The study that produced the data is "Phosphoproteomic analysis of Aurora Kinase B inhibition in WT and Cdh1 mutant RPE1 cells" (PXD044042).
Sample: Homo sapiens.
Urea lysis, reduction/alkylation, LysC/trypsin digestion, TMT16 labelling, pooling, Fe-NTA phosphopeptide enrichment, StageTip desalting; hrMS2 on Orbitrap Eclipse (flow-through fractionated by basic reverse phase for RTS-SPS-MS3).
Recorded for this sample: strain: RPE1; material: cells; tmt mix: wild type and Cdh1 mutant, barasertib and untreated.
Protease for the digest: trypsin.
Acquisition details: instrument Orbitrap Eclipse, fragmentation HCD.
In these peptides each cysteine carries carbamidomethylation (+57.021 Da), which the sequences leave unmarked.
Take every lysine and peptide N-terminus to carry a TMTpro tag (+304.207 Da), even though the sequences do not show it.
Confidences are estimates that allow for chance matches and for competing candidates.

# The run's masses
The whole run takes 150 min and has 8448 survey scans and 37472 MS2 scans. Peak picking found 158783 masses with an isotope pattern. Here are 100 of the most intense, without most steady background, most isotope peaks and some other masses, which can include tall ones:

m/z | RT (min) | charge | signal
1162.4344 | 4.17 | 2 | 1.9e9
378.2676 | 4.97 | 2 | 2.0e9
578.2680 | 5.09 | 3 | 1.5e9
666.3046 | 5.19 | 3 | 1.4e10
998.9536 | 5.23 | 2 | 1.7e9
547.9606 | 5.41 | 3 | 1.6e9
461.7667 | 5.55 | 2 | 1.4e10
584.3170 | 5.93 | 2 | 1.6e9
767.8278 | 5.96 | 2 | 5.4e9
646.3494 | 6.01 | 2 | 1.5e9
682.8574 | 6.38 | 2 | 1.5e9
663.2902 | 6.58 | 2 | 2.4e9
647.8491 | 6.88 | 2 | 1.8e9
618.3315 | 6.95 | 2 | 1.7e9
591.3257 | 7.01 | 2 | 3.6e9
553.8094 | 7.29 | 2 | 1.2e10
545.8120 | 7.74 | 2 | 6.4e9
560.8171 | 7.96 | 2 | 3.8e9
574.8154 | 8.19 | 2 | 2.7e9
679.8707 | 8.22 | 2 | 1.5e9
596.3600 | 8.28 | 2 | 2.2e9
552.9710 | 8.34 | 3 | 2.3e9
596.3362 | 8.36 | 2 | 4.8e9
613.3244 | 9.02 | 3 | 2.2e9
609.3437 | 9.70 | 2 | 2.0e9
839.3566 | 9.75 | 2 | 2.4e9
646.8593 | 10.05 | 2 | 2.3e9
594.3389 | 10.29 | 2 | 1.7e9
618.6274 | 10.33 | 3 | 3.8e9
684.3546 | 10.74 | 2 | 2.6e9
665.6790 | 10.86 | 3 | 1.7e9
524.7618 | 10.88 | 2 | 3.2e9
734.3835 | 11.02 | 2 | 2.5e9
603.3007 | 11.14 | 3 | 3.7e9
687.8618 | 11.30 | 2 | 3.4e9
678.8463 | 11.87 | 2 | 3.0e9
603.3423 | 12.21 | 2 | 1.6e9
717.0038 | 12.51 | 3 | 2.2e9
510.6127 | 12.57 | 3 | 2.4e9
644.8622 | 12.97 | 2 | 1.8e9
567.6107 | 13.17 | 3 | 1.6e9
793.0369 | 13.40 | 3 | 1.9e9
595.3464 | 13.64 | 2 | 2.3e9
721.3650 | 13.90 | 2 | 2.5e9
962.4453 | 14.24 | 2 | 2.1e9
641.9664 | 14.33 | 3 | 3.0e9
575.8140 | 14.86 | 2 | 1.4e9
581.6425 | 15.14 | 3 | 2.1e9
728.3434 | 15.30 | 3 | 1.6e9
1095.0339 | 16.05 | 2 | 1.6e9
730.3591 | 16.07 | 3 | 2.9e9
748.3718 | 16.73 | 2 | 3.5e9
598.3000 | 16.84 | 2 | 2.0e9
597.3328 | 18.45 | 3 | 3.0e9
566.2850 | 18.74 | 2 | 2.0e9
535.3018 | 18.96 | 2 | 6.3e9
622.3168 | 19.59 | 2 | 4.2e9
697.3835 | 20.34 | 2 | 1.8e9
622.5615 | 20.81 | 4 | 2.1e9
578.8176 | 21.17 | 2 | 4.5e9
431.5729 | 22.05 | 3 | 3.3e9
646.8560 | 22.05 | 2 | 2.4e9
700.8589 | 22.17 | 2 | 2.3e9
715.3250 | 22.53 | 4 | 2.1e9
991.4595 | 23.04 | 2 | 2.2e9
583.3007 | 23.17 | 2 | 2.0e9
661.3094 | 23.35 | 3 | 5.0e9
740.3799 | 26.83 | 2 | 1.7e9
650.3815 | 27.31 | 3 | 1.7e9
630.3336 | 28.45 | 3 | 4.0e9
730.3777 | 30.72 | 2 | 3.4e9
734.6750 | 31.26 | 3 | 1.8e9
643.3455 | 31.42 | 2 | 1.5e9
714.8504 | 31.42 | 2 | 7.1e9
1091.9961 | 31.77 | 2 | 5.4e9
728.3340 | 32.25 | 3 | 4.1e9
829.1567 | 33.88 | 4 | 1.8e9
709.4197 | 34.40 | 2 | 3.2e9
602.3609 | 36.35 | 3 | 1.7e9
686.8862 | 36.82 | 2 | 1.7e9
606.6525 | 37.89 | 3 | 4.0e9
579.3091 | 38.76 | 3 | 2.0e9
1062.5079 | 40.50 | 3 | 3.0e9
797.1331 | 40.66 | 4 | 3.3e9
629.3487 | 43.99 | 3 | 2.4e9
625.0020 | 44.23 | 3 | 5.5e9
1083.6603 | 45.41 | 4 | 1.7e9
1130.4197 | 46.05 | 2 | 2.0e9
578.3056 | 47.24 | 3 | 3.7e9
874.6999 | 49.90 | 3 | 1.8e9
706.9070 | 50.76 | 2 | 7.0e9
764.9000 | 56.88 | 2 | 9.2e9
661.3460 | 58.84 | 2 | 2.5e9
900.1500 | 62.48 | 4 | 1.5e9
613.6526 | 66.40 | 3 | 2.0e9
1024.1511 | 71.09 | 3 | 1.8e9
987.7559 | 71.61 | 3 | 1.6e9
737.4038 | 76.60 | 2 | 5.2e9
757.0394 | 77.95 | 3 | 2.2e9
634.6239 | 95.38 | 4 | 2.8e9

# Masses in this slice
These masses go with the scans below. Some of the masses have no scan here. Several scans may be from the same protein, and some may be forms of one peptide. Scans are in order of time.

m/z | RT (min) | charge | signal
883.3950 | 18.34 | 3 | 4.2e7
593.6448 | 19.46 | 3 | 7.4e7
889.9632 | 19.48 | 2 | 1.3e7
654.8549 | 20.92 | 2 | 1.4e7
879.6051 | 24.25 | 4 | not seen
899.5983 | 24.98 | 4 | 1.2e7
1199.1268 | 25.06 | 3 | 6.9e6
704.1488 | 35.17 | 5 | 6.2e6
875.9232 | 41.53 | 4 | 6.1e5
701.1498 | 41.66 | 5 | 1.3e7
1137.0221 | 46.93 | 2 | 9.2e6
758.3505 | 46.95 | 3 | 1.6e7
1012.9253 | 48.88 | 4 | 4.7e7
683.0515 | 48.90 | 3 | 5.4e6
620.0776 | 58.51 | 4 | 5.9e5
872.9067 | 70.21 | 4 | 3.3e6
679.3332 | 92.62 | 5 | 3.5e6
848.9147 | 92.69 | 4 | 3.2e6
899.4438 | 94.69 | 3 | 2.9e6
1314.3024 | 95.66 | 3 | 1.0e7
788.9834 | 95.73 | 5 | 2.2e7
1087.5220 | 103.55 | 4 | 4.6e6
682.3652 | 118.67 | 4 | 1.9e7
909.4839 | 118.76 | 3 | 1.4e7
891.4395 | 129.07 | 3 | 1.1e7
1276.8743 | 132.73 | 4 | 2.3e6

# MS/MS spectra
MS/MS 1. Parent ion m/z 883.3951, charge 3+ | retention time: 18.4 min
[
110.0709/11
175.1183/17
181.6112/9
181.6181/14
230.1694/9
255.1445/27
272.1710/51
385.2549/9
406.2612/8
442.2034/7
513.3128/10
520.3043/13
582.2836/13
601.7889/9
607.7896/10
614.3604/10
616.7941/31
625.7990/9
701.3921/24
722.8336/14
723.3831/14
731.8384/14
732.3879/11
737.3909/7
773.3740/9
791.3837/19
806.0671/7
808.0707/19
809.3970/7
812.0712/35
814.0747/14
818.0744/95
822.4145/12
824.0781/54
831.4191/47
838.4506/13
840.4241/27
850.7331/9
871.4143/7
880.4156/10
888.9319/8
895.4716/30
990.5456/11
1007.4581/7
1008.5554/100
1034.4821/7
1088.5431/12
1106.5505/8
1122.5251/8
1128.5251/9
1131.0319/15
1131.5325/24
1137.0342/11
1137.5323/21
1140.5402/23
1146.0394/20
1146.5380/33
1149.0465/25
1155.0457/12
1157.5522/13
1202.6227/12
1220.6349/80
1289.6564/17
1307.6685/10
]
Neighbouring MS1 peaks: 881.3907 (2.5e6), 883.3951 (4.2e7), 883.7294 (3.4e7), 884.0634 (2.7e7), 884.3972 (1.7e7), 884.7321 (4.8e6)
Ion assignments: y1 +R 175.1183, y2 +P 272.1710, y3 +I 385.2549, y4 +Q 513.3128, y5 +T 614.3604, y6 +S 701.3921, y7 +H 838.4506, y8 +G 895.4716, y9 +L 1008.5554, y11 +PD 1220.6349, y15++ 880.4156, b1 +T 406.2612, b2 +N 520.3043, y2-NH3 255.1445, y9-H2O 990.5456, y10-NH3 1106.5505, y11-H2O 1202.6227, y12-H3PO4 1289.6564, y13-H3PO4++ 723.3831, y15-H3PO4++ 831.4191, y16-H3PO4++ 888.9319, b5-H3PO4 791.3837, b7-H3PO4 1007.4581, b8-H3PO4++ 582.2836, parent-H3PO4+++ 850.7331, imm H 110.0709
Candidate peptides: {"TNSS[Phospho]DSERS[Phospho]PDLGHSTQIPR": "tentative", "TNS[Phospho]SDSERS[Phospho]PDLGHSTQIPR": "speculative"}
Localization is not certain.

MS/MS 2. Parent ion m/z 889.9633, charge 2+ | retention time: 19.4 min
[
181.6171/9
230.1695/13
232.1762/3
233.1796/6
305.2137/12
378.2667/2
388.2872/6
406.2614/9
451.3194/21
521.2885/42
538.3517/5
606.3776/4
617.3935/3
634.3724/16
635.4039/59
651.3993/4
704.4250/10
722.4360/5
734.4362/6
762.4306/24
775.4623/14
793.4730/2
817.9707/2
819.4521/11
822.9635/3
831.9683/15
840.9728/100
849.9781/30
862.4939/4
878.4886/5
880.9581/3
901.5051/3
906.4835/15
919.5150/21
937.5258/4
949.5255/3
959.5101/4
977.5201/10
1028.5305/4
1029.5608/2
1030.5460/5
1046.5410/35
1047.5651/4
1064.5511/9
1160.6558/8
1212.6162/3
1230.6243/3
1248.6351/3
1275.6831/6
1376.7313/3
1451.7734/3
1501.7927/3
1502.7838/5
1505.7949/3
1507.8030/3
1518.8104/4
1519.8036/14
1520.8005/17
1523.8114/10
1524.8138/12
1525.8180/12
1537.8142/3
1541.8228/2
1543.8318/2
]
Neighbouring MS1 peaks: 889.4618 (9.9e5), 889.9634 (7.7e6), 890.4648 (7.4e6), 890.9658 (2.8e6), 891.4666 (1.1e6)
Ion assignments: y1 +K 451.3194, y2 +S 538.3517, y3 +P 635.4039, b1 +T 406.2614, b2 +D 521.2885, b3 +L 634.3724, b4 +Q 762.4306, b5 +G 819.4521, b6 +S 906.4835, b7 +A 977.5201, y3-H2O 617.3935, y4-H3PO4 704.4250, y5-H3PO4 775.4623, y6-H3PO4 862.4939, y7-H3PO4 919.5150, y8-H3PO4 1047.5651, y9-H3PO4 1160.6558, y10-H3PO4 1275.6831, b7-H2O 959.5101, b8-H3PO4 1046.5410, b10-H3PO4 1230.6243, a1 378.2667, a3 606.3776, a4 734.4362, a6 878.4886, a7 949.5255, parent-H3PO4++ 840.9728, parent-H2O++ 880.9581, intact tag 305.2137
Candidate peptides: {"TDLQGSAS[Phospho]PSK": "firm"}

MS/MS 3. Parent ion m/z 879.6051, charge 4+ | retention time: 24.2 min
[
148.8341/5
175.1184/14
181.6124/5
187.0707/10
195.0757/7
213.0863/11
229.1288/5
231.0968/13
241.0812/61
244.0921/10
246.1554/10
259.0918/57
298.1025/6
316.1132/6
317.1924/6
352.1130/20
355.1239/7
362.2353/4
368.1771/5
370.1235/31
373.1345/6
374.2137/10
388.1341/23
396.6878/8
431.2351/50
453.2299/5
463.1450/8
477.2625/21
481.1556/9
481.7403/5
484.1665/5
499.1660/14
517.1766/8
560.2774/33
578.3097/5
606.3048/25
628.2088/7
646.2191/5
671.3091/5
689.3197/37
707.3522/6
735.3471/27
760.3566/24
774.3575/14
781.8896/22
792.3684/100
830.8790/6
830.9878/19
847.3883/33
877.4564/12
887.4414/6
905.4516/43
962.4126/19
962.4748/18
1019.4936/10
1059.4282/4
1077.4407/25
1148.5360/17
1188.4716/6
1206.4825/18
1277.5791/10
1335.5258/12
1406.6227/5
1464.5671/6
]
Ion assignments: y1 +R 175.1184, y2 +A 246.1554, y3 +A 317.1924, y4 +G 374.2137, y5 +G 431.2351, y6 +E 560.2774, y7 +E 689.3197, y8 +A 760.3566, y9 +S 847.3883, y10 +D 962.4126, y11 +D 1077.4407, y12 +E 1206.4825, y13 +E 1335.5258, y14 +E 1464.5671, b1 +G 362.2353, b2 +D 477.2625, b3 +E 606.3048, b4 +E 735.3471, b5 +G 792.3684, b6 +L 905.4516, b7 +G 962.4748, b8 +G 1019.4936, b9 +E 1148.5360, b10 +E 1277.5791, b11 +E 1406.6227, y2-NH3 229.1288, y7-H2O 671.3091, y11-H2O 1059.4282, y12-H2O 1188.4716, b5-H2O 774.3575, b6-H2O 887.4414, a3 578.3097, a4 707.3522, a6 877.4564, int. EG 187.0707, int. EE-CO 231.0968, int. EE-H2O 241.0812, int. GGE 244.0921, int. EE 259.0918, int. EEG-H2O 298.1025, int. EEG 316.1132, int. EEE-H2O 370.1235, int. GGEE 373.1345, int. EEE 388.1341, int. EEEE 517.1766
Candidate peptides: {"GDEEGLGGEEEEEEEEEEEDDSAEEGGAAR": "firm"}

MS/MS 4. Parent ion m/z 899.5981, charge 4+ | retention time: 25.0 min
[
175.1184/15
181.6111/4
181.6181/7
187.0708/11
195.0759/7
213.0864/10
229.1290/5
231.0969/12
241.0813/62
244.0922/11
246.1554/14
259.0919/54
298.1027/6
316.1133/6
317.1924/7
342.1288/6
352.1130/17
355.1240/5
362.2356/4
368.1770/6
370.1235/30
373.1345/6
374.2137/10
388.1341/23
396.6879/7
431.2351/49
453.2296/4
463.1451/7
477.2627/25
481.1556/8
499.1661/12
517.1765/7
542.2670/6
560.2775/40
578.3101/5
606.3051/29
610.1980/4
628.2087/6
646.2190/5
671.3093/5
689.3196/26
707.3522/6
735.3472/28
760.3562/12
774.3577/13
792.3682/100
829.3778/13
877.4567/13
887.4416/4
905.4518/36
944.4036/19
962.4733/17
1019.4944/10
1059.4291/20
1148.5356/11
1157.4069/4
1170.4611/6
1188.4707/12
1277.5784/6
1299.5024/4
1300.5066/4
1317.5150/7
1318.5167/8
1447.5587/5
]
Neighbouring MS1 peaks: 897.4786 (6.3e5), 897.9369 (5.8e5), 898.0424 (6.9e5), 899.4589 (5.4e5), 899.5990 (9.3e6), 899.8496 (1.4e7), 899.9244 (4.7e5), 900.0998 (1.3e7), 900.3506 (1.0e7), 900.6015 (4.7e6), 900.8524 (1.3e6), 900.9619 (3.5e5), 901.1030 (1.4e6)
Relative to scan 3, this peptide measures about 79.97 Da heavier. Recurring here: that scan's y1, y2, y3, y4, y5, y6, y7 and y8. Moved by the same mass: that scan's y11 to 1157.4069.
Ion assignments: y1 +R 175.1184, y2 +A 246.1554, y3 +A 317.1924, y4 +G 374.2137, y5 +G 431.2351, y6 +E 560.2775, y7 +E 689.3196, y8 +A 760.3562, y11 +DDS[Phospho] 1157.4069, b1 +G 362.2356, b2 +D 477.2627, b3 +E 606.3051, b4 +E 735.3472, b5 +G 792.3682, b6 +L 905.4518, b7 +G 962.4733, b8 +G 1019.4944, b9 +E 1148.5356, b10 +E 1277.5784, y2-NH3 229.1290, y6-H2O 542.2670, y7-H2O 671.3093, y9-H3PO4 829.3778, y10-H3PO4 944.4036, y11-H3PO4 1059.4291, y12-H3PO4 1188.4707, y13-H3PO4 1317.5150, b5-H2O 774.3577, b6-H2O 887.4416, a3 578.3101, a4 707.3522, a6 877.4567, int. EG 187.0708, int. EE-CO 231.0969, int. EE-H2O 241.0813, int. GGE 244.0922, int. EE 259.0919, int. EEG-H2O 298.1027, int. EEG 316.1133, int. EEE-H2O 370.1235, int. GGEE 373.1345, int. EEE 388.1341, int. EEEE 517.1765, y13-H3PO4 iso1 1318.5167
Candidate peptides: {"GDEEGLGGEEEEEEEEEEEDDS[Phospho]AEEGGAAR": "firm"}

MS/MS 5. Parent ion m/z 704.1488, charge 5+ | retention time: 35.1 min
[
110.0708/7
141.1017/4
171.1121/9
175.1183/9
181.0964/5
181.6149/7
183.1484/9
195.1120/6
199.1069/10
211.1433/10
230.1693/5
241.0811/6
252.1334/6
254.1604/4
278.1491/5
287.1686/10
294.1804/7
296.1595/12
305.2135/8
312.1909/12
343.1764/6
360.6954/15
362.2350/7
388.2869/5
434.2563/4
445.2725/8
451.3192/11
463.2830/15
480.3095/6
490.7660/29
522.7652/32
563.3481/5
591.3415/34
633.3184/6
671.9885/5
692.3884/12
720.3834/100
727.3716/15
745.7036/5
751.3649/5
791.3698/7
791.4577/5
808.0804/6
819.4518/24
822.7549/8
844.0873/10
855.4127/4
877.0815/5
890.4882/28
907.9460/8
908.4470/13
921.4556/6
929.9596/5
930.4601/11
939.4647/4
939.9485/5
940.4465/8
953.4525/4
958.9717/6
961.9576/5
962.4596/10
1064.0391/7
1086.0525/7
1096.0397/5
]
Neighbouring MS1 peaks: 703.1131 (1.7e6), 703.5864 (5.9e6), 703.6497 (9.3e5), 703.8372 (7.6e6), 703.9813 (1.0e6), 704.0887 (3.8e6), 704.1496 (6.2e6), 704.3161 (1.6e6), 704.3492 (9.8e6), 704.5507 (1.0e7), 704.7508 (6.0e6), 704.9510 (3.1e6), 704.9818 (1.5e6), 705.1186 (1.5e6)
Ion assignments: y1 +R 175.1183, y7 791.3698, y9++ +PR 522.7652, b1 +G 362.2350, b2 +T 463.2830, b3 +Q 591.3415, b4 +E 720.3834, b5 +V 819.4518, b6 +A 890.4882, y7-CH4SO 727.3716, y9-CH4SO++ 490.7660, y18-H3PO4++ 961.9576, b2-H2O 445.2725, a3 563.3481, a4 692.3884, a5 791.4577, int. VA 171.1121, int. PT-H2O 181.0964, int. PL-CO 183.1484, int. PP 195.1120, int. PT 199.1069, int. PL 211.1433, int. PR 254.1604, int. PPT-H2O 278.1491, int. TPL-H2O 294.1804, int. PPT 296.1595, int. TPL 312.1909, imm H 110.0708, intact tag 305.2135, y18-H3PO4++ iso1 962.4596
Candidate peptides: {"GTQEVAPPTPLTPTSHTANTS[Phospho]PRPVSGM[Oxidation]ER": "tentative", "GTQEVAPPTPLTPTS[Phospho]HTANTSPRPVSGM[Oxidation]ER": "speculative", "GTQEVAPPTPLTPT[Phospho]SHTANTSPRPVSGM[Oxidation]ER": "speculative", "GTQEVAPPT[Phospho]PLTPTSHTANTSPRPVSGM[Oxidation]ER": "speculative"}
Localization is not certain.

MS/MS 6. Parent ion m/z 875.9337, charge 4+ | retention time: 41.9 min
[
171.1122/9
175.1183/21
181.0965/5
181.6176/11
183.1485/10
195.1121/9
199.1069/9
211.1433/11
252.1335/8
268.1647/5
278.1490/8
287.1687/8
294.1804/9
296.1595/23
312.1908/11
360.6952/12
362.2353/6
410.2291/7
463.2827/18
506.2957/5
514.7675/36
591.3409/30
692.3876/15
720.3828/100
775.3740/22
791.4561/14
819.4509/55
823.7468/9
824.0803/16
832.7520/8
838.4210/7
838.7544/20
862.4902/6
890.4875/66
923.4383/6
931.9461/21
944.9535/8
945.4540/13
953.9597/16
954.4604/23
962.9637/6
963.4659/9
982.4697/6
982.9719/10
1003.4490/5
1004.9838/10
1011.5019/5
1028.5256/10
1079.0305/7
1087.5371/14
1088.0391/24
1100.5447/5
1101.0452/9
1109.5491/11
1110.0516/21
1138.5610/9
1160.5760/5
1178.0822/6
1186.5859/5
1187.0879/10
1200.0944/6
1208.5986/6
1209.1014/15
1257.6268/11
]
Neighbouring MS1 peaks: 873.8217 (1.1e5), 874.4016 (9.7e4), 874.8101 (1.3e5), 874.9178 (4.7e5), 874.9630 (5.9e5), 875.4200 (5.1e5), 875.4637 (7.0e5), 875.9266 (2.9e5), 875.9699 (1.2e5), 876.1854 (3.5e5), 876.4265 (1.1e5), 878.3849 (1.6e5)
Ion assignments: y1 +R 175.1183, y7 775.3740, y9 +PR 1028.5256, y9++ 514.7675, b1 +G 362.2353, b2 +T 463.2827, b3 +Q 591.3409, b4 +E 720.3828, b5 +V 819.4509, b6 +A 890.4875, y9-NH3 1011.5019, y18-H3PO4++ 953.9597, y23-H3PO4++ 1208.5986, a4 692.3876, a5 791.4561, a6 862.4902, int. VA 171.1122, int. PT-H2O 181.0965, int. PL-CO 183.1485, int. PP 195.1121, int. PT 199.1069, int. PL 211.1433, int. VAP 268.1647, int. PPT-H2O 278.1490, int. TPL-H2O 294.1804, int. PPT 296.1595, int. TPL 312.1908, int. PPTPL 506.2957, y18-H3PO4++ iso1 954.4604, y23-H3PO4++ iso1 1209.1014
Candidate peptides: {"GTQEVAPPTPLTPTSHTANTS[Phospho]PRPVSGMER": "fair", "GTQEVAPPTPLT[Phospho]PTSHTANTSPRPVSGMER": "speculative"}
Localization is not certain.

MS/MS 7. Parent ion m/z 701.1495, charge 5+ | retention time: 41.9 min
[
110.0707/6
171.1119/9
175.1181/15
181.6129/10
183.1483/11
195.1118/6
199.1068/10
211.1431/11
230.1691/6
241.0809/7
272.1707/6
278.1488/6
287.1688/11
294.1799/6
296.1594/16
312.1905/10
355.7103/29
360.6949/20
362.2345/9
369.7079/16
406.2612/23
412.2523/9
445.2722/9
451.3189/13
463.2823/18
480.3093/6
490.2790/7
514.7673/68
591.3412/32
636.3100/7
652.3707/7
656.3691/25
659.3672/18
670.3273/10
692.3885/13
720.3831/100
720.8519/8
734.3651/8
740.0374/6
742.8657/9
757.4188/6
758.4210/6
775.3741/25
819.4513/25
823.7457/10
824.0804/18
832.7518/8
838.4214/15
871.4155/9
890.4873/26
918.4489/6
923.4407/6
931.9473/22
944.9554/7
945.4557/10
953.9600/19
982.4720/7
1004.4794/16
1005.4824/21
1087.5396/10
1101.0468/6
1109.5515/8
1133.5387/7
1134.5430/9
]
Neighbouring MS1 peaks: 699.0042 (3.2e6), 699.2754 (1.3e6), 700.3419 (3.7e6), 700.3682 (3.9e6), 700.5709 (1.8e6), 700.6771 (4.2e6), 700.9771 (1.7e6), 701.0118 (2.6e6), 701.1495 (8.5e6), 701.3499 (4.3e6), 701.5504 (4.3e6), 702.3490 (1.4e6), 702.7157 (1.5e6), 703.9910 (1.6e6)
Ion assignments: y1 +R 175.1181, y7 775.3741, y9++ +PR 514.7673, b1 +G 362.2345, b2 +T 463.2823, b3 +Q 591.3412, b4 +E 720.3831, b5 +V 819.4513, b6 +A 890.4873, y14-H3PO4++ 742.8657, y18-H3PO4++ 953.9600, y19-H3PO4++ 1004.4794, b2-H2O 445.2722, a4 692.3885, int. VA 171.1119, int. PL-CO 183.1483, int. PP 195.1118, int. PT 199.1068, int. PL 211.1431, int. PPT-H2O 278.1488, int. TPL-H2O 294.1799, int. PPT 296.1594, int. TPL 312.1905, imm H 110.0707
Candidate peptides: {"GTQEVAPPTPLTPTSHTANTS[Phospho]PRPVSGMER at M+1": "fair"}

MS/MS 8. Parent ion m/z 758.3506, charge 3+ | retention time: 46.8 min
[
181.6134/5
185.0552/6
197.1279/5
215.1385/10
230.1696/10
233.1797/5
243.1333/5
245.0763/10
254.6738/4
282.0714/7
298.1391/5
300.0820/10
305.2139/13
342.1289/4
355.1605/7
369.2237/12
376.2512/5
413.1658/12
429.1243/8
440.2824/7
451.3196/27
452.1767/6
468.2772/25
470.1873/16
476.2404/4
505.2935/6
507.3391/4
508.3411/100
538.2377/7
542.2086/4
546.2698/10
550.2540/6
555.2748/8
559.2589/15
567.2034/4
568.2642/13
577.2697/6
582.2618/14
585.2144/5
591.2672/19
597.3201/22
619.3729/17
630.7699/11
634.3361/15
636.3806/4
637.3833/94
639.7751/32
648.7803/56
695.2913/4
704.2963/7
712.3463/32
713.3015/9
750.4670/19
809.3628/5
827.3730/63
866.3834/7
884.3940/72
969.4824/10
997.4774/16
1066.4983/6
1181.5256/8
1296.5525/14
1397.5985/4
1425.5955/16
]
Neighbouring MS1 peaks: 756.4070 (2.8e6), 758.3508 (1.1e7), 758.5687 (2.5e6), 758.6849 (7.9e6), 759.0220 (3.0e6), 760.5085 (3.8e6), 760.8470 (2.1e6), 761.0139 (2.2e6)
Ion assignments: y1 +K 451.3196, y2 +G 508.3411, y2++ 254.6738, y3 +E 637.3833, y4 +I 750.4670, b1 +Y 468.2772, b2 +E 597.3201, b3 +D 712.3463, b4 +D 827.3730, b5 +G 884.3940, b6 +I 997.4774, y3-H2O 619.3729, b4-H2O 809.3628, b5-H2O 866.3834, b7-H3PO4 1066.4983, b8-H3PO4 1181.5256, b9-H3PO4 1296.5525, b10-H3PO4 1425.5955, a1 440.2824, a6 969.4824, int. EI-CO 215.1385, int. EI 243.1333, int. ED 245.0763, intact tag 305.2139
Candidate peptides: {"YEDDGIS[Phospho]DDEIEGK": "firm"}

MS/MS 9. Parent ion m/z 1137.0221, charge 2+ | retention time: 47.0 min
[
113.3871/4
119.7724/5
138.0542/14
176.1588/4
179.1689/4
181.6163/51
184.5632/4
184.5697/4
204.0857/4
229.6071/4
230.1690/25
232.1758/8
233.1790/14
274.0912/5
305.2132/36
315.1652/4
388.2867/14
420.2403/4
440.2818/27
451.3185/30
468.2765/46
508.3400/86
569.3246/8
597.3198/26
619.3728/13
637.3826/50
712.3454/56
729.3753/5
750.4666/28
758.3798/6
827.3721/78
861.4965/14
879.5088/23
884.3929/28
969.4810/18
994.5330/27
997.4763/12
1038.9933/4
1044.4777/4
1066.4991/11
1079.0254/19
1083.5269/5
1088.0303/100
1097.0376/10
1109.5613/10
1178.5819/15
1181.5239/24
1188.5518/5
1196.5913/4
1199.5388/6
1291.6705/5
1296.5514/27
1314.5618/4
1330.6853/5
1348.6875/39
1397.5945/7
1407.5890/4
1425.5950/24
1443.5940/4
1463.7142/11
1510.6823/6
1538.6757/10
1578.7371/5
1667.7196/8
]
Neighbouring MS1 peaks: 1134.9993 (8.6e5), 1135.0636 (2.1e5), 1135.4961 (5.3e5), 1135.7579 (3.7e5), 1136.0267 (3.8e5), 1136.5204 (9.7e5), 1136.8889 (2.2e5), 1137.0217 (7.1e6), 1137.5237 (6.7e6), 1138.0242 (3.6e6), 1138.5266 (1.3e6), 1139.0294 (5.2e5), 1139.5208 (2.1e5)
The same neutral mass as scan 8, at another charge and at about the same time. Shared peaks include scan 8's b3, b4, b5, b6, y1, y2, y3 and y4.
Ion assignments: y1 +K 451.3185, y2 +G 508.3400, y3 +E 637.3826, y4 +I 750.4666, y5 +E 879.5088, y6 +D 994.5330, y7 +D 1109.5613, b1 +Y 468.2765, b2 +E 597.3198, b3 +D 712.3454, b4 +D 827.3721, b5 +G 884.3929, b6 +I 997.4763, y3-H2O 619.3728, y5-H2O 861.4965, y8-H3PO4 1178.5819, y9-H3PO4 1291.6705, y10-H3PO4 1348.6875, y11-H3PO4 1463.7142, y12-H3PO4 1578.7371, b7-H3PO4 1066.4991, b8-H3PO4 1181.5239, b9-H3PO4 1296.5514, b10-H3PO4 1425.5950, b11-H3PO4 1538.6757, b12-H3PO4 1667.7196, a1 440.2818, a2 569.3246, a6 969.4810, parent-H3PO4++ 1088.0303, intact tag 305.2132
Candidate peptides: {"YEDDGIS[Phospho]DDEIEGK": "firm"}

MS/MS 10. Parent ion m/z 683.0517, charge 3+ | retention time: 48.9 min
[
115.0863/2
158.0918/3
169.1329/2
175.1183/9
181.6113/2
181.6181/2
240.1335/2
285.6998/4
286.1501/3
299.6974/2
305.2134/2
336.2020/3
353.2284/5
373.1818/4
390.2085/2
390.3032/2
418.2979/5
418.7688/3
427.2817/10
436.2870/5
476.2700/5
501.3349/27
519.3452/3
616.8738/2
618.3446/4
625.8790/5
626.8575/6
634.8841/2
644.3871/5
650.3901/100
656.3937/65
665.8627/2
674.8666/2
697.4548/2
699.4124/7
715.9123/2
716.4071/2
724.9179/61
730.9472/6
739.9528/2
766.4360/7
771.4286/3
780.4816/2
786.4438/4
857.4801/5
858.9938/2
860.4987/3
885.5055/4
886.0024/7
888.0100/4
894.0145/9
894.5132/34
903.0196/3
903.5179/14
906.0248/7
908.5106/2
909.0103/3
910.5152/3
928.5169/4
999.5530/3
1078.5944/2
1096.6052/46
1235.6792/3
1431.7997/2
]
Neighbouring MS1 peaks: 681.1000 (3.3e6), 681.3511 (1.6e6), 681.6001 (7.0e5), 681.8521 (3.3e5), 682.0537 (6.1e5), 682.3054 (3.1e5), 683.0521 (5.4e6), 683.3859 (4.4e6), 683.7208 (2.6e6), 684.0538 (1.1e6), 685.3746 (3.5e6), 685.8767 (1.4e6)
Ion assignments: y1 +R 175.1183, y4 +SGA 390.2085, y7 +PIV 699.4124, y8 +S 786.4438, y9 +A 857.4801, y10 +A 928.5169, y11 +A 999.5530, y12 +P 1096.6052, y13++ +R 626.8575, y15++ +PV 724.9179, b1 +L 418.2979, b5++ 476.2700, b10++ 674.8666, y1-NH3 158.0918, y3-NH3 286.1501, y4-NH3 373.1818, y10-H2O 910.5152, y12-H2O 1078.5944, y13-NH3 1235.6792, y13-NH3++ 618.3446, y15-NH3 1431.7997, y15-H2O++ 715.9123, y15-NH3++ 716.4071, y16-H3PO4++ 766.4360, b2-H3PO4 501.3349, b4-H3PO4 697.4548, b5-H3PO4++ 427.2817, b10-H3PO4++ 625.8790, b10-H2O++ 665.8627, b12-H3PO4++ 730.9472, b12-NH3++ 771.4286, b13-H3PO4++ 780.4816, a1 390.3032, parent-H3PO4+++ 650.3901, int. PAA 240.1335, int. PVR 353.2284, intact tag 305.2134
Candidate peptides: {"LT[Phospho]PVRPAAASPIVSGAR": "firm"}

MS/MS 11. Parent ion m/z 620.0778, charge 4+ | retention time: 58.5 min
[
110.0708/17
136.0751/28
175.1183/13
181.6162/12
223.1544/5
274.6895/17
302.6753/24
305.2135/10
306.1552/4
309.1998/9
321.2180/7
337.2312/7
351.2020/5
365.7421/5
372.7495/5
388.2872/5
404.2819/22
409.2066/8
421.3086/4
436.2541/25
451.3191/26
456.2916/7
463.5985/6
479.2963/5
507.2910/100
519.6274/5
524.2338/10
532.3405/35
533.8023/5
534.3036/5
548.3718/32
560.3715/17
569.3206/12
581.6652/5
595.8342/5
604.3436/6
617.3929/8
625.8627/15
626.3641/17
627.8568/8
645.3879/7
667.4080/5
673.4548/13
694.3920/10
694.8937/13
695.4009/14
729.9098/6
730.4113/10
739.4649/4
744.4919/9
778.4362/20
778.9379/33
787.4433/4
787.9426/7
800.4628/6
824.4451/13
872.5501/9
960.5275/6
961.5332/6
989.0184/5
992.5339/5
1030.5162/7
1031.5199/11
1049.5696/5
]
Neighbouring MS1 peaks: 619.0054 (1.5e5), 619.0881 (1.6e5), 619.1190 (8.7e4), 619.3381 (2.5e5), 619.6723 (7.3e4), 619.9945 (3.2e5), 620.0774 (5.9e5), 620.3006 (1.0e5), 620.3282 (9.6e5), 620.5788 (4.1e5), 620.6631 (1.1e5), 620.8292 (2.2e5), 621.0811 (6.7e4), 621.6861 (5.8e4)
Ion assignments: y1 +R 175.1183, b1 +V 404.2819, b2 +Q 532.3405, b3 +Y 695.4009, b4 +E 824.4451, b6 +PA 992.5339, y4-H3PO4 456.2916, y9-H3PO4++ 533.8023, y10-H3PO4++ 569.3206, y11-H3PO4++ 625.8627, y12-H3PO4++ 694.3920, y13-H3PO4++ 729.9098, y14-H3PO4++ 778.4362, a3 667.4080, int. PAH 306.1552, imm H 110.0708, imm Y 136.0751, intact tag 305.2135, y9-H3PO4++ iso1 534.3036, y11-H3PO4++ iso1 626.3641, y12-H3PO4++ iso1 694.8937, y13-H3PO4++ iso1 730.4113, y14-H3PO4++ iso1 778.9379
Candidate peptides: {"VQYEPAHLAPLREDS[Phospho]VLR": "firm"}

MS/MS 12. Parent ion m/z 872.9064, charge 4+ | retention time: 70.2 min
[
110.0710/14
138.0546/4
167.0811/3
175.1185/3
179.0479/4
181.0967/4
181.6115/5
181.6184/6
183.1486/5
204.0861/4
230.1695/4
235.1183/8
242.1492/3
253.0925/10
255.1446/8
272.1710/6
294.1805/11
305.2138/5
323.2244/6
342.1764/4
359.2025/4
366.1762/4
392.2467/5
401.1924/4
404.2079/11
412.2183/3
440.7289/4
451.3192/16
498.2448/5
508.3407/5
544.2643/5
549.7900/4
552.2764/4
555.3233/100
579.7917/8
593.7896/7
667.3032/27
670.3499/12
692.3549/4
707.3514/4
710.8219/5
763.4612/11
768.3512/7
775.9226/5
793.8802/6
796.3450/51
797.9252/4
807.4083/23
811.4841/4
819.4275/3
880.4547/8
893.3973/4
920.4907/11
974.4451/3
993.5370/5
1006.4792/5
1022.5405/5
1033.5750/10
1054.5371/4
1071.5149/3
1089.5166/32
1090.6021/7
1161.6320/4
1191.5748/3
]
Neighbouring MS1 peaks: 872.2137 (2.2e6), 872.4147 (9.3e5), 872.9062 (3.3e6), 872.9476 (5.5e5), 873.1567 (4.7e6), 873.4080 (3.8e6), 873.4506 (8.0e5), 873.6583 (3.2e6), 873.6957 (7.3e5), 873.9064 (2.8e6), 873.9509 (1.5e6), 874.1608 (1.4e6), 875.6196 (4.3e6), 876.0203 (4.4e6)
Ion assignments: y1 +R 175.1185, y2 +P 272.1710, y3 +S 359.2025, y5 +PV 555.3233, y6 +D 670.3499, y7 +H 807.4083, y7++ 404.2079, y8 +I 920.4907, y9 +L 1033.5750, y10 +Q 1161.6320, b1 +S 392.2467, b2 +C 552.2764, b3 +D 667.3032, b4 +E 796.3450, b5 +P 893.3973, b6 +L 1006.4792, y2-NH3 255.1446, y3-NH3 342.1764, b7-H3PO4 1089.5166, a4 768.3512, int. PH 235.1183, int. LQ 242.1492, int. HD 253.0925, int. IHD 366.1762, imm H 110.0710, intact tag 305.2138
Candidate peptides: {"SCDEPLT[Phospho]PPPHS[Phospho]PTSM[Oxidation]LQLIHDPVSPR": "fair", "SCDEPLT[Phospho]PPPHSPTS[Phospho]M[Oxidation]LQLIHDPVSPR": "speculative", "SCDEPLT[Phospho]PPPHSPT[Phospho]SM[Oxidation]LQLIHDPVSPR": "speculative"}
Localization is not certain.

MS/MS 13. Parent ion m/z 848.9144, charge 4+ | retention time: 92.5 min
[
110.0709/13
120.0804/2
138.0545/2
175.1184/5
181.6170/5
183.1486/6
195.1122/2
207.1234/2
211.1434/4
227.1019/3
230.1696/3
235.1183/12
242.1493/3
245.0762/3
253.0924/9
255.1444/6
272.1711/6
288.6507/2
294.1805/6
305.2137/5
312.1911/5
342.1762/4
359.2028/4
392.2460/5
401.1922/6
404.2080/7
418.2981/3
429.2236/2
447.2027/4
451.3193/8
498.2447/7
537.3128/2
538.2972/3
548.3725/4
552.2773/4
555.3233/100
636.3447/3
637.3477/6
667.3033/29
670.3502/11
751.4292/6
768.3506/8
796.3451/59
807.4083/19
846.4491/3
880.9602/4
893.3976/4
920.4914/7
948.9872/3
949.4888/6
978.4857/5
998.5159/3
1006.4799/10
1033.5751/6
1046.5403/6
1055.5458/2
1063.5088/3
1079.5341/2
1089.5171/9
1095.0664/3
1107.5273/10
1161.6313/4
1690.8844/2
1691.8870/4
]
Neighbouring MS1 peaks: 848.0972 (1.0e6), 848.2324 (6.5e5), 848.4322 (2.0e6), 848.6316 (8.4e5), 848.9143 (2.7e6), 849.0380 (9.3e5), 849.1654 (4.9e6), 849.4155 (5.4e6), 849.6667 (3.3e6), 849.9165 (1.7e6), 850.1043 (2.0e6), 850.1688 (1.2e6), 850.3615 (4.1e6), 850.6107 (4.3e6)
Ion assignments: y1 +R 175.1184, y2 +P 272.1711, y3 +S 359.2028, y5 +PV 555.3233, y6 +D 670.3502, y7 +H 807.4083, y7++ 404.2080, y8 +I 920.4914, y9 +L 1033.5751, y10 +Q 1161.6313, y15 1690.8844, b1 +S 392.2460, b2 +C 552.2773, b3 +D 667.3033, b4 +E 796.3451, b5 +P 893.3976, b6 +L 1006.4799, b7 +T 1107.5273, y2-NH3 255.1444, y3-NH3 342.1762, y5-H2O 537.3128, y5-NH3 538.2972, y17-H3PO4++ 948.9872, b7-H2O 1089.5171, a4 768.3506, a6 978.4857, a7 1079.5341, int. PL-CO 183.1486, int. PP 195.1122, int. PH-CO 207.1234, int. PL 211.1434, int. EP 227.1019, int. PH 235.1183, int. LQ 242.1493, int. DE 245.0762, int. HD 253.0924, int. PLT-H2O 294.1805, int. PLT 312.1911, int. PPPH 429.2236, imm H 110.0709, intact tag 305.2137, y17-H3PO4++ iso1 949.4888, y15 iso1 1691.8870
Candidate peptides: {"SCDEPLTPPPHS[Phospho]PTSMLQLIHDPVSPR": "good"}

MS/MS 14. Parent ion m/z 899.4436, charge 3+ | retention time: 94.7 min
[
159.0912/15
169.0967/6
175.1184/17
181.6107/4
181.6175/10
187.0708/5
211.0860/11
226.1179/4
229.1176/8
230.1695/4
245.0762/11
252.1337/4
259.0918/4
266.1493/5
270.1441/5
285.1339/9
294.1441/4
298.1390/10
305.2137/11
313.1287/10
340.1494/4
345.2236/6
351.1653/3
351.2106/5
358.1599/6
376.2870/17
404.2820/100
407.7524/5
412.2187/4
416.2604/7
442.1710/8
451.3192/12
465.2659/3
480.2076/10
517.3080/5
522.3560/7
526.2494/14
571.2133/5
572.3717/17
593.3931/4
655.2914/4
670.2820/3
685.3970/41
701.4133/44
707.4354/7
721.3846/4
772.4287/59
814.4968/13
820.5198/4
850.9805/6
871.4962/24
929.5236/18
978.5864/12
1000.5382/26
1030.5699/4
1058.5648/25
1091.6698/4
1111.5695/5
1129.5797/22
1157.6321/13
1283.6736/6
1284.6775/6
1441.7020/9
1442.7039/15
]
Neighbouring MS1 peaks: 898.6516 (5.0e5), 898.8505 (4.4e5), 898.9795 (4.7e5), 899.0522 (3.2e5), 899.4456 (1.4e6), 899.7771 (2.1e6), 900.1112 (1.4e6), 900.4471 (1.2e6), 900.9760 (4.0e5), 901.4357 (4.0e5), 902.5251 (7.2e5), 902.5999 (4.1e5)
Ion assignments: y1 +R 175.1184, y3 +AV 345.2236, y4 +A 416.2604, y5 +T 517.3080, y7 +PA 685.3970, y8 +S 772.4287, y9 +V 871.4962, y10 +E 1000.5382, y11 +E 1129.5797, b1 +V 404.2820, b3 +PA 572.3717, b4 +E 701.4133, b5 +L 814.4968, b6 +D 929.5236, b7 +E 1058.5648, b8 +V 1157.6321, y11-H2O 1111.5695, y14-H3PO4 1441.7020, b10-H3PO4 1283.6736, a1 376.2870, a7 1030.5699, int. PA 169.0967, int. LD 229.1176, int. DE 245.0762, int. PAT-H2O 252.1337, int. EE 259.0918, int. PAT 270.1441, int. PAE 298.1390, int. ELD-H2O 340.1494, int. ELD 358.1599, int. PATAA 412.2187, int. PAELD 526.2494, int. PAELDE 655.2914, imm W 159.0912, intact tag 305.2137, b10-H3PO4 iso1 1284.6775, y14-H3PO4 iso1 1442.7039
Candidate peptides: {"VPAELDEVGS[Phospho]WEEVSPATAAVR": "firm"}

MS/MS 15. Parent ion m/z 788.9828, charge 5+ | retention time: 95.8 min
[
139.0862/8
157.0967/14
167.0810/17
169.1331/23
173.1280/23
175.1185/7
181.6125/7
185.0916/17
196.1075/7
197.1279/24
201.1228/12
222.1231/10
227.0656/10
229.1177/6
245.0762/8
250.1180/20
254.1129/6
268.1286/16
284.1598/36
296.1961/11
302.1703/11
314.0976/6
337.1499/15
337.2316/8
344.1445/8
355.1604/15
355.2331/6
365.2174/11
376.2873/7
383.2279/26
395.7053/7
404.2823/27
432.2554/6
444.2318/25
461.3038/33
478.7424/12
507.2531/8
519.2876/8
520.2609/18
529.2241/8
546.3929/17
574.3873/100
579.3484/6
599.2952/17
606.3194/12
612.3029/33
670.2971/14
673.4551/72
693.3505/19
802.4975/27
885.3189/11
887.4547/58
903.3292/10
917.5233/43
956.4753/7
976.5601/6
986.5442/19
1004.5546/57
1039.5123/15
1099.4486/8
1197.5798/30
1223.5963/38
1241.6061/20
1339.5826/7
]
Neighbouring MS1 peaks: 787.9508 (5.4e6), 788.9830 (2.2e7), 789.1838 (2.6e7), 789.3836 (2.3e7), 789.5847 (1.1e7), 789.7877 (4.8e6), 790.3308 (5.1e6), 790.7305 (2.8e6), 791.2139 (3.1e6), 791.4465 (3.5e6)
Ion assignments: y1 +R 175.1185, y4 +GLS 432.2554, y5 +S 519.2876, y6 +S 606.3194, y7 +S 693.3505, y8++ +P 395.7053, y9 +P 887.4547, y9++ 444.2318, y13 1339.5826, y13++ 670.2971, b1 +V 404.2823, b2 +G 461.3038, b3 +L 574.3873, b4 +V 673.4551, b5 +E 802.4975, b6 +D 917.5233, b7 +S 1004.5546, y10-H3PO4 956.4753, y10-H3PO4++ 478.7424, y13-H3PO4 1241.6061, b7-H2O 986.5442, a1 376.2873, a3 546.3929, a7 976.5601, int. SP-CO 157.0967, int. SP-H2O 167.0810, int. PV-CO 169.1331, int. SL-CO 173.1280, int. SP 185.0916, int. PV 197.1279, int. SL 201.1228, int. ED-H2O 227.0656, int. VE 229.1177, int. ED 245.0762, int. SPV 284.1598, int. PVV 296.1961, int. SLT 302.1703, int. VED 344.1445, int. SPVV 383.2279, int. PSTAGD 529.2241
Candidate peptides: {"VGLVEDSPSTAGDGDDSPVVSLTVPSTS[Phospho]PPSSSGLSR": "good"}

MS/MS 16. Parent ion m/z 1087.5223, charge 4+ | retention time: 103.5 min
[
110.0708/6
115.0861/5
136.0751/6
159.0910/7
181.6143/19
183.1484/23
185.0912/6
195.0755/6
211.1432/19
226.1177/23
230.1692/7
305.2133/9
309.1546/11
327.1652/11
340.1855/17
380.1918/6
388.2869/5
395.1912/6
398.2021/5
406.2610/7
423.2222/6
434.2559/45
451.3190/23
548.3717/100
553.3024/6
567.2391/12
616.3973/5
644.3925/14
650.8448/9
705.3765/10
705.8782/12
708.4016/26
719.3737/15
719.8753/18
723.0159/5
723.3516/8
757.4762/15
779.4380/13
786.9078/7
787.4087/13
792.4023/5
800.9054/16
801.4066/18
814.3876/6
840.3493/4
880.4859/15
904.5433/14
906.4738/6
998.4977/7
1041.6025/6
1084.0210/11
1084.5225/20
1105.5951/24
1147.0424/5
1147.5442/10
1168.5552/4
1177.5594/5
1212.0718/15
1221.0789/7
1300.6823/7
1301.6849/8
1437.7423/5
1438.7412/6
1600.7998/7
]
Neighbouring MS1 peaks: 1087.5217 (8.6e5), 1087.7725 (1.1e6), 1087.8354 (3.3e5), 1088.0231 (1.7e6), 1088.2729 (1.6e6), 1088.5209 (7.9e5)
Ion assignments: y1 +K 451.3190, y2 +P 548.3717, y3 +C 708.4016, y4 +A 779.4380, y5 +T 880.4859, y7 +PQ 1105.5951, y7++ 553.3024, b1 +E 434.2559, b3 +PL 644.3925, b4 +L 757.4762, b5 +F 904.5433, b6 +H 1041.6025, b9 +SGD 1300.6823, b9++ 650.8448, b10 +H 1437.7423, b10++ 719.3737, b11 +Y 1600.7998, b11++ 800.9054, b17-H3PO4++ 1084.0210, a1 406.2610, a3 616.3973, int. PL-CO 183.1484, int. SP 185.0912, int. PL 211.1432, int. PQ 226.1177, int. PQT-H2O 309.1546, int. PQT 327.1652, int. PLE 340.1855, int. PQTA 398.2021, imm H 110.0708, imm Y 136.0751, imm W 159.0910, intact tag 305.2133, b10++ iso1 719.8753, b11++ iso1 801.4066, b17-H3PO4++ iso1 1084.5225, b9 iso1 1301.6849, b10 iso1 1438.7412
Candidate peptides: {"EPLLFHSGDHYPLS[Phospho]DGDWSPLETTYPQTACPK": "tentative", "EPLLFHSGDHYPLSDGDWS[Phospho]PLETTYPQTACPK": "speculative"}
Localization is not certain.

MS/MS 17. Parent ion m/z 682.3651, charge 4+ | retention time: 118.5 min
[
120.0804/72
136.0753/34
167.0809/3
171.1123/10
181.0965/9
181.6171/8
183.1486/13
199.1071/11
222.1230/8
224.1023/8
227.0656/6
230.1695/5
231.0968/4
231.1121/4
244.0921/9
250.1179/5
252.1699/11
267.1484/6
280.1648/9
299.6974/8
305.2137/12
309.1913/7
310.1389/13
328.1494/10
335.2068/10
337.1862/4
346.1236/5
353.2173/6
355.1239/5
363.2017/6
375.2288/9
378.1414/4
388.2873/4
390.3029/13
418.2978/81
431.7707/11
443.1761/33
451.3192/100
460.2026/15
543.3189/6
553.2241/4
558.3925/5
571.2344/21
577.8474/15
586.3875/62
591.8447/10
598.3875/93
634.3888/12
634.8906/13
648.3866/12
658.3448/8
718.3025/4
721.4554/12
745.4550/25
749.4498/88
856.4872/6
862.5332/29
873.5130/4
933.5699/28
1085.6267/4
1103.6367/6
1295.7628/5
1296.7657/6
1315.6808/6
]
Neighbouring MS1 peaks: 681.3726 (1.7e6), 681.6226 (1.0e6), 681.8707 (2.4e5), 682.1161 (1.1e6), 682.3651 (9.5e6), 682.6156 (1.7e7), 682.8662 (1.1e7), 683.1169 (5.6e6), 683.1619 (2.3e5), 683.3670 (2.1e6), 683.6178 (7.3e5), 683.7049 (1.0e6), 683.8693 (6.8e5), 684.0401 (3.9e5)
Ion assignments: y1 +K 451.3192, y2 +F 598.3875, y2++ 299.6974, y3 +F 745.4550, y4 +Q 873.5130, y8 1315.6808, y8++ 658.3448, b1 +L 418.2978, b3 +PA 586.3875, b4 +Y 749.4498, b5 +L 862.5332, b6 +A 933.5699, y4-NH3 856.4872, b8-H3PO4 1103.6367, a1 390.3029, a3 558.3925, a4 721.4554, int. PT-CO 171.1123, int. PT-H2O 181.0965, int. PT 199.1071, int. TE 231.0968, int. DQ 244.0921, int. PTE-H2O 310.1389, int. PTE 328.1494, int. TED 346.1236, int. S[Phospho]PI 378.1414, int. PTED 443.1761, int. PTEDQ 571.2344, int. PTEDQF 718.3025, imm F 120.0804, imm Y 136.0753, intact tag 305.2137
Candidate peptides: {"LPAYLATS[Phospho]PIPTEDQFFK": "good", "LPAYLAT[Phospho]SPIPTEDQFFK": "speculative"}
Localization is not certain.

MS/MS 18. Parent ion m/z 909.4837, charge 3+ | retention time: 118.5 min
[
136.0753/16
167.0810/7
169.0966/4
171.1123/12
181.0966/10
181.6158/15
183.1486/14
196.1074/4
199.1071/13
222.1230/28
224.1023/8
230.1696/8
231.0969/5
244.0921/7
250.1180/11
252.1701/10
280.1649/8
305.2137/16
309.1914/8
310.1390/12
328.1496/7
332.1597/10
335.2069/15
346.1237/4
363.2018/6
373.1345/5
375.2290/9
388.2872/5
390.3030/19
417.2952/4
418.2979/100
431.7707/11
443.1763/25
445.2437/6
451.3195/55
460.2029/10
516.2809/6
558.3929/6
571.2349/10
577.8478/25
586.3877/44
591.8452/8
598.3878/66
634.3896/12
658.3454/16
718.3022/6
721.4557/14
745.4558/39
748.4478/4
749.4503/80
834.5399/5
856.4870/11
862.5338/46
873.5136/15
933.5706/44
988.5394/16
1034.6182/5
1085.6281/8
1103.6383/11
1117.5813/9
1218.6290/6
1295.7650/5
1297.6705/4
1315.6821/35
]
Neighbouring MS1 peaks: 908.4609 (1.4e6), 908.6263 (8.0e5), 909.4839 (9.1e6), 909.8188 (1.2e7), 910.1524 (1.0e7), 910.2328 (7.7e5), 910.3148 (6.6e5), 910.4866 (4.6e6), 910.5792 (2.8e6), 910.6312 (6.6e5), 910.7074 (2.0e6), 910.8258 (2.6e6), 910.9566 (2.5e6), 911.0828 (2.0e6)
The same neutral mass as scan 17, in a different charge state and at about the same time. The peaks in common include that scan's b5, b6, y1, y2, y3, y4, y8 and y8++.
Ion assignments: y1 +K 451.3195, y2 +F 598.3878, y3 +F 745.4558, y4 +Q 873.5136, y5 +D 988.5394, y6 +E 1117.5813, y7 +T 1218.6290, y8 +P 1315.6821, y8++ 658.3454, b1 +L 418.2979, b3 +PA 586.3877, b4 +Y 749.4503, b5 +L 862.5338, b6 +A 933.5706, b7 +T 1034.6182, y4-NH3 856.4870, y8-H2O 1297.6705, b8-H3PO4 1103.6383, a1 390.3030, a3 558.3929, a4 721.4557, a5 834.5399, int. PA 169.0966, int. PT-CO 171.1123, int. PT-H2O 181.0966, int. PT 199.1071, int. TE 231.0969, int. DQ 244.0921, int. PTE-H2O 310.1390, int. PTE 328.1496, int. PAY 332.1597, int. TED 346.1237, int. EDQ 373.1345, int. PTED 443.1763, int. PAYL 445.2437, int. PAYLA 516.2809, int. PTEDQ 571.2349, int. PTEDQF 718.3022, imm Y 136.0753, intact tag 305.2137
Candidate peptides: {"LPAYLATS[Phospho]PIPTEDQFFK": "firm"}

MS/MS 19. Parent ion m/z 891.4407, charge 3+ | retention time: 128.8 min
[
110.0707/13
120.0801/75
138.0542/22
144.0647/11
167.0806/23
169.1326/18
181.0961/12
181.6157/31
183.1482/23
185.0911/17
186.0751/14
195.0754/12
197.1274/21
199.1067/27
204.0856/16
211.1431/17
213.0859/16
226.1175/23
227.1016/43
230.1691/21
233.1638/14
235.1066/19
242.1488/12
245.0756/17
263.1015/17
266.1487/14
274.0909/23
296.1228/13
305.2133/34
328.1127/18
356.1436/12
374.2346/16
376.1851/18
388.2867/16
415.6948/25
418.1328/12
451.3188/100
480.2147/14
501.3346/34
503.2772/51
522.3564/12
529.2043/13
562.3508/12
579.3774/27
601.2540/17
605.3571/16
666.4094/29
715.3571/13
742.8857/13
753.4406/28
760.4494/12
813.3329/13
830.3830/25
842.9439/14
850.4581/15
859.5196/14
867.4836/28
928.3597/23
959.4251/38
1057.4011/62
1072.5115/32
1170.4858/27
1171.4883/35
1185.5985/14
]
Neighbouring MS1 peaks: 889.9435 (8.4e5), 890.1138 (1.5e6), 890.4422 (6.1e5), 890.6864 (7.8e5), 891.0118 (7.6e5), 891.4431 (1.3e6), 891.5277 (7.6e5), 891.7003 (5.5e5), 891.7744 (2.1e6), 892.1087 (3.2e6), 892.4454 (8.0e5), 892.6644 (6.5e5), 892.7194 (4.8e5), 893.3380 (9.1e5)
Ion assignments: y1 +K 451.3188, y2 +Q 579.3774, y3 +S 666.4094, y4 +S 753.4406, y5 +N 867.4836, b2 +S[Phospho]E 601.2540, b4 +PD 813.3329, b5 +D 928.3597, b6 +E 1057.4011, b7 +L 1170.4858, y2-NH3 562.3508, y5-NH3 850.4581, b2-H3PO4 503.2772, b4-H3PO4 715.3571, b5-H3PO4 830.3830, b6-H3PO4 959.4251, b7-H3PO4 1072.5115, b8-H3PO4 1185.5985, int. PD-CO 185.0911, int. EP-CO 199.1067, int. PD 213.0859, int. EP 227.1016, int. FD-CO 235.1066, int. DE 245.0756, int. FD 263.1015, int. PDD 328.1127, int. LFD 376.1851, imm F 120.0801, intact tag 305.2133, b7 iso1 1171.4883
Candidate peptides: {"S[Phospho]EPDDELLFDFLNSSQK": "firm"}

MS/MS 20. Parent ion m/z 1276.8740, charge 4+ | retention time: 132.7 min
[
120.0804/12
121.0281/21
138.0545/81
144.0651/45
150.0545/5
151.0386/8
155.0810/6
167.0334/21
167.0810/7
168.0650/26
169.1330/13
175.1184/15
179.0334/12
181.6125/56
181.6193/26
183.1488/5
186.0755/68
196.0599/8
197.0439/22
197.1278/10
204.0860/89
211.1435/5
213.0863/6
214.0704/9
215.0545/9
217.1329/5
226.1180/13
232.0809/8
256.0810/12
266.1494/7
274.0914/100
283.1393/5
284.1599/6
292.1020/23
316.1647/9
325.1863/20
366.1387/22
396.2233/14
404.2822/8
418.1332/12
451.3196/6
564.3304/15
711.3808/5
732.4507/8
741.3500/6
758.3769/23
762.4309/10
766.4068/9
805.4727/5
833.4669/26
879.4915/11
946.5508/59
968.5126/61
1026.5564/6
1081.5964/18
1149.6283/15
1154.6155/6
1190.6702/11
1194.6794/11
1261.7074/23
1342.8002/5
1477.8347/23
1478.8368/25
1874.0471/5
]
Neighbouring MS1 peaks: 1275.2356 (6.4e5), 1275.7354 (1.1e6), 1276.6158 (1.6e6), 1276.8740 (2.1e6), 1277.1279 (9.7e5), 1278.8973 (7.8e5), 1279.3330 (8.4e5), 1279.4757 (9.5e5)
Ion assignments: none made
Candidate peptides: unassigned

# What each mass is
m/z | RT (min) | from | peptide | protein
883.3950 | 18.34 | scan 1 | TNSS[Phospho]DSERS[Phospho]PDLGHSTQIPR (site uncertain) | PACS1
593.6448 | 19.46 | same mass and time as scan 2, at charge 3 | TDLQGSAS[Phospho]PSK | PACS1
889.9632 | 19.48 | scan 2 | TDLQGSAS[Phospho]PSK | PACS1
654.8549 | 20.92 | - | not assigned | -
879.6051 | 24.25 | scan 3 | GDEEGLGGEEEEEEEEEEEDDSAEEGGAAR | KDM2A
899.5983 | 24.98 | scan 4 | GDEEGLGGEEEEEEEEEEEDDS[Phospho]AEEGGAAR | KDM2A
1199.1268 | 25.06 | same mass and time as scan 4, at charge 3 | GDEEGLGGEEEEEEEEEEEDDS[Phospho]AEEGGAAR | KDM2A
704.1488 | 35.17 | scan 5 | GTQEVAPPTPLTPTSHTANTS[Phospho]PRPVSGM[Oxidation]ER (uncertain) | CSNK1D, if the peptide is right
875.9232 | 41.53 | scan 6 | GTQEVAPPTPLTPTSHTANTS[Phospho]PRPVSGMER (uncertain) | CSNK1D, if the peptide is right
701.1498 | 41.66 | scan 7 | GTQEVAPPTPLTPTSHTANTS[Phospho]PRPVSGMER at M+1 (uncertain) | CSNK1D, if the peptide is right
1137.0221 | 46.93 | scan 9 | YEDDGIS[Phospho]DDEIEGK | KDM2A
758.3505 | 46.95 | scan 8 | YEDDGIS[Phospho]DDEIEGK | KDM2A
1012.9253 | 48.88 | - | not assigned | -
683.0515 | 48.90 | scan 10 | LT[Phospho]PVRPAAASPIVSGAR | KDM2A
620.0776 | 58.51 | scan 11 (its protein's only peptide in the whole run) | VQYEPAHLAPLREDS[Phospho]VLR | ZBTB18 (rests on one peptide)
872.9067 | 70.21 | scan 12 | SCDEPLT[Phospho]PPPHS[Phospho]PTSM[Oxidation]LQLIHDPVSPR (site uncertain) | KDM2A
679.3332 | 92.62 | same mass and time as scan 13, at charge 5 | SCDEPLTPPPHS[Phospho]PTSMLQLIHDPVSPR | KDM2A
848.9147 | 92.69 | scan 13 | SCDEPLTPPPHS[Phospho]PTSMLQLIHDPVSPR | KDM2A
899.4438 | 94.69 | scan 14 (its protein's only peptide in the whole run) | VPAELDEVGS[Phospho]WEEVSPATAAVR | ARHGAP27 (rests on one peptide)
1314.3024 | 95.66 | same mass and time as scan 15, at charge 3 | VGLVEDSPSTAGDGDDSPVVSLTVPSTS[Phospho]PPSSSGLSR | PACS1
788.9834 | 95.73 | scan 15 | VGLVEDSPSTAGDGDDSPVVSLTVPSTS[Phospho]PPSSSGLSR | PACS1
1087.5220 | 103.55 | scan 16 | EPLLFHSGDHYPLS[Phospho]DGDWSPLETTYPQTACPK (uncertain) | LPIN2, if the peptide is right
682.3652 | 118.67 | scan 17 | LPAYLATS[Phospho]PIPTEDQFFK (site uncertain) | LPIN2
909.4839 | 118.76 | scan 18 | LPAYLATS[Phospho]PIPTEDQFFK | LPIN2
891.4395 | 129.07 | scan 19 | S[Phospho]EPDDELLFDFLNSSQK | GOLGA5
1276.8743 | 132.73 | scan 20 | not assigned | -

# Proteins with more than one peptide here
- Scans 1, 2 and 15: 3 peptides of Phosphofurin acidic cluster sorting protein 1 (PACS1, Q6VY07). These scans cover residues 488-498, 526-545 and 754-790 of its 963 residues.
- Scans 3, 4, 8, 9, 10, 12 and 13: 4 peptides of Lysine-specific demethylase 2A (KDM2A, Q9Y2K7). These scans cover residues 22-35, 549-565, 707-733 and 848-877 of its 1162 residues.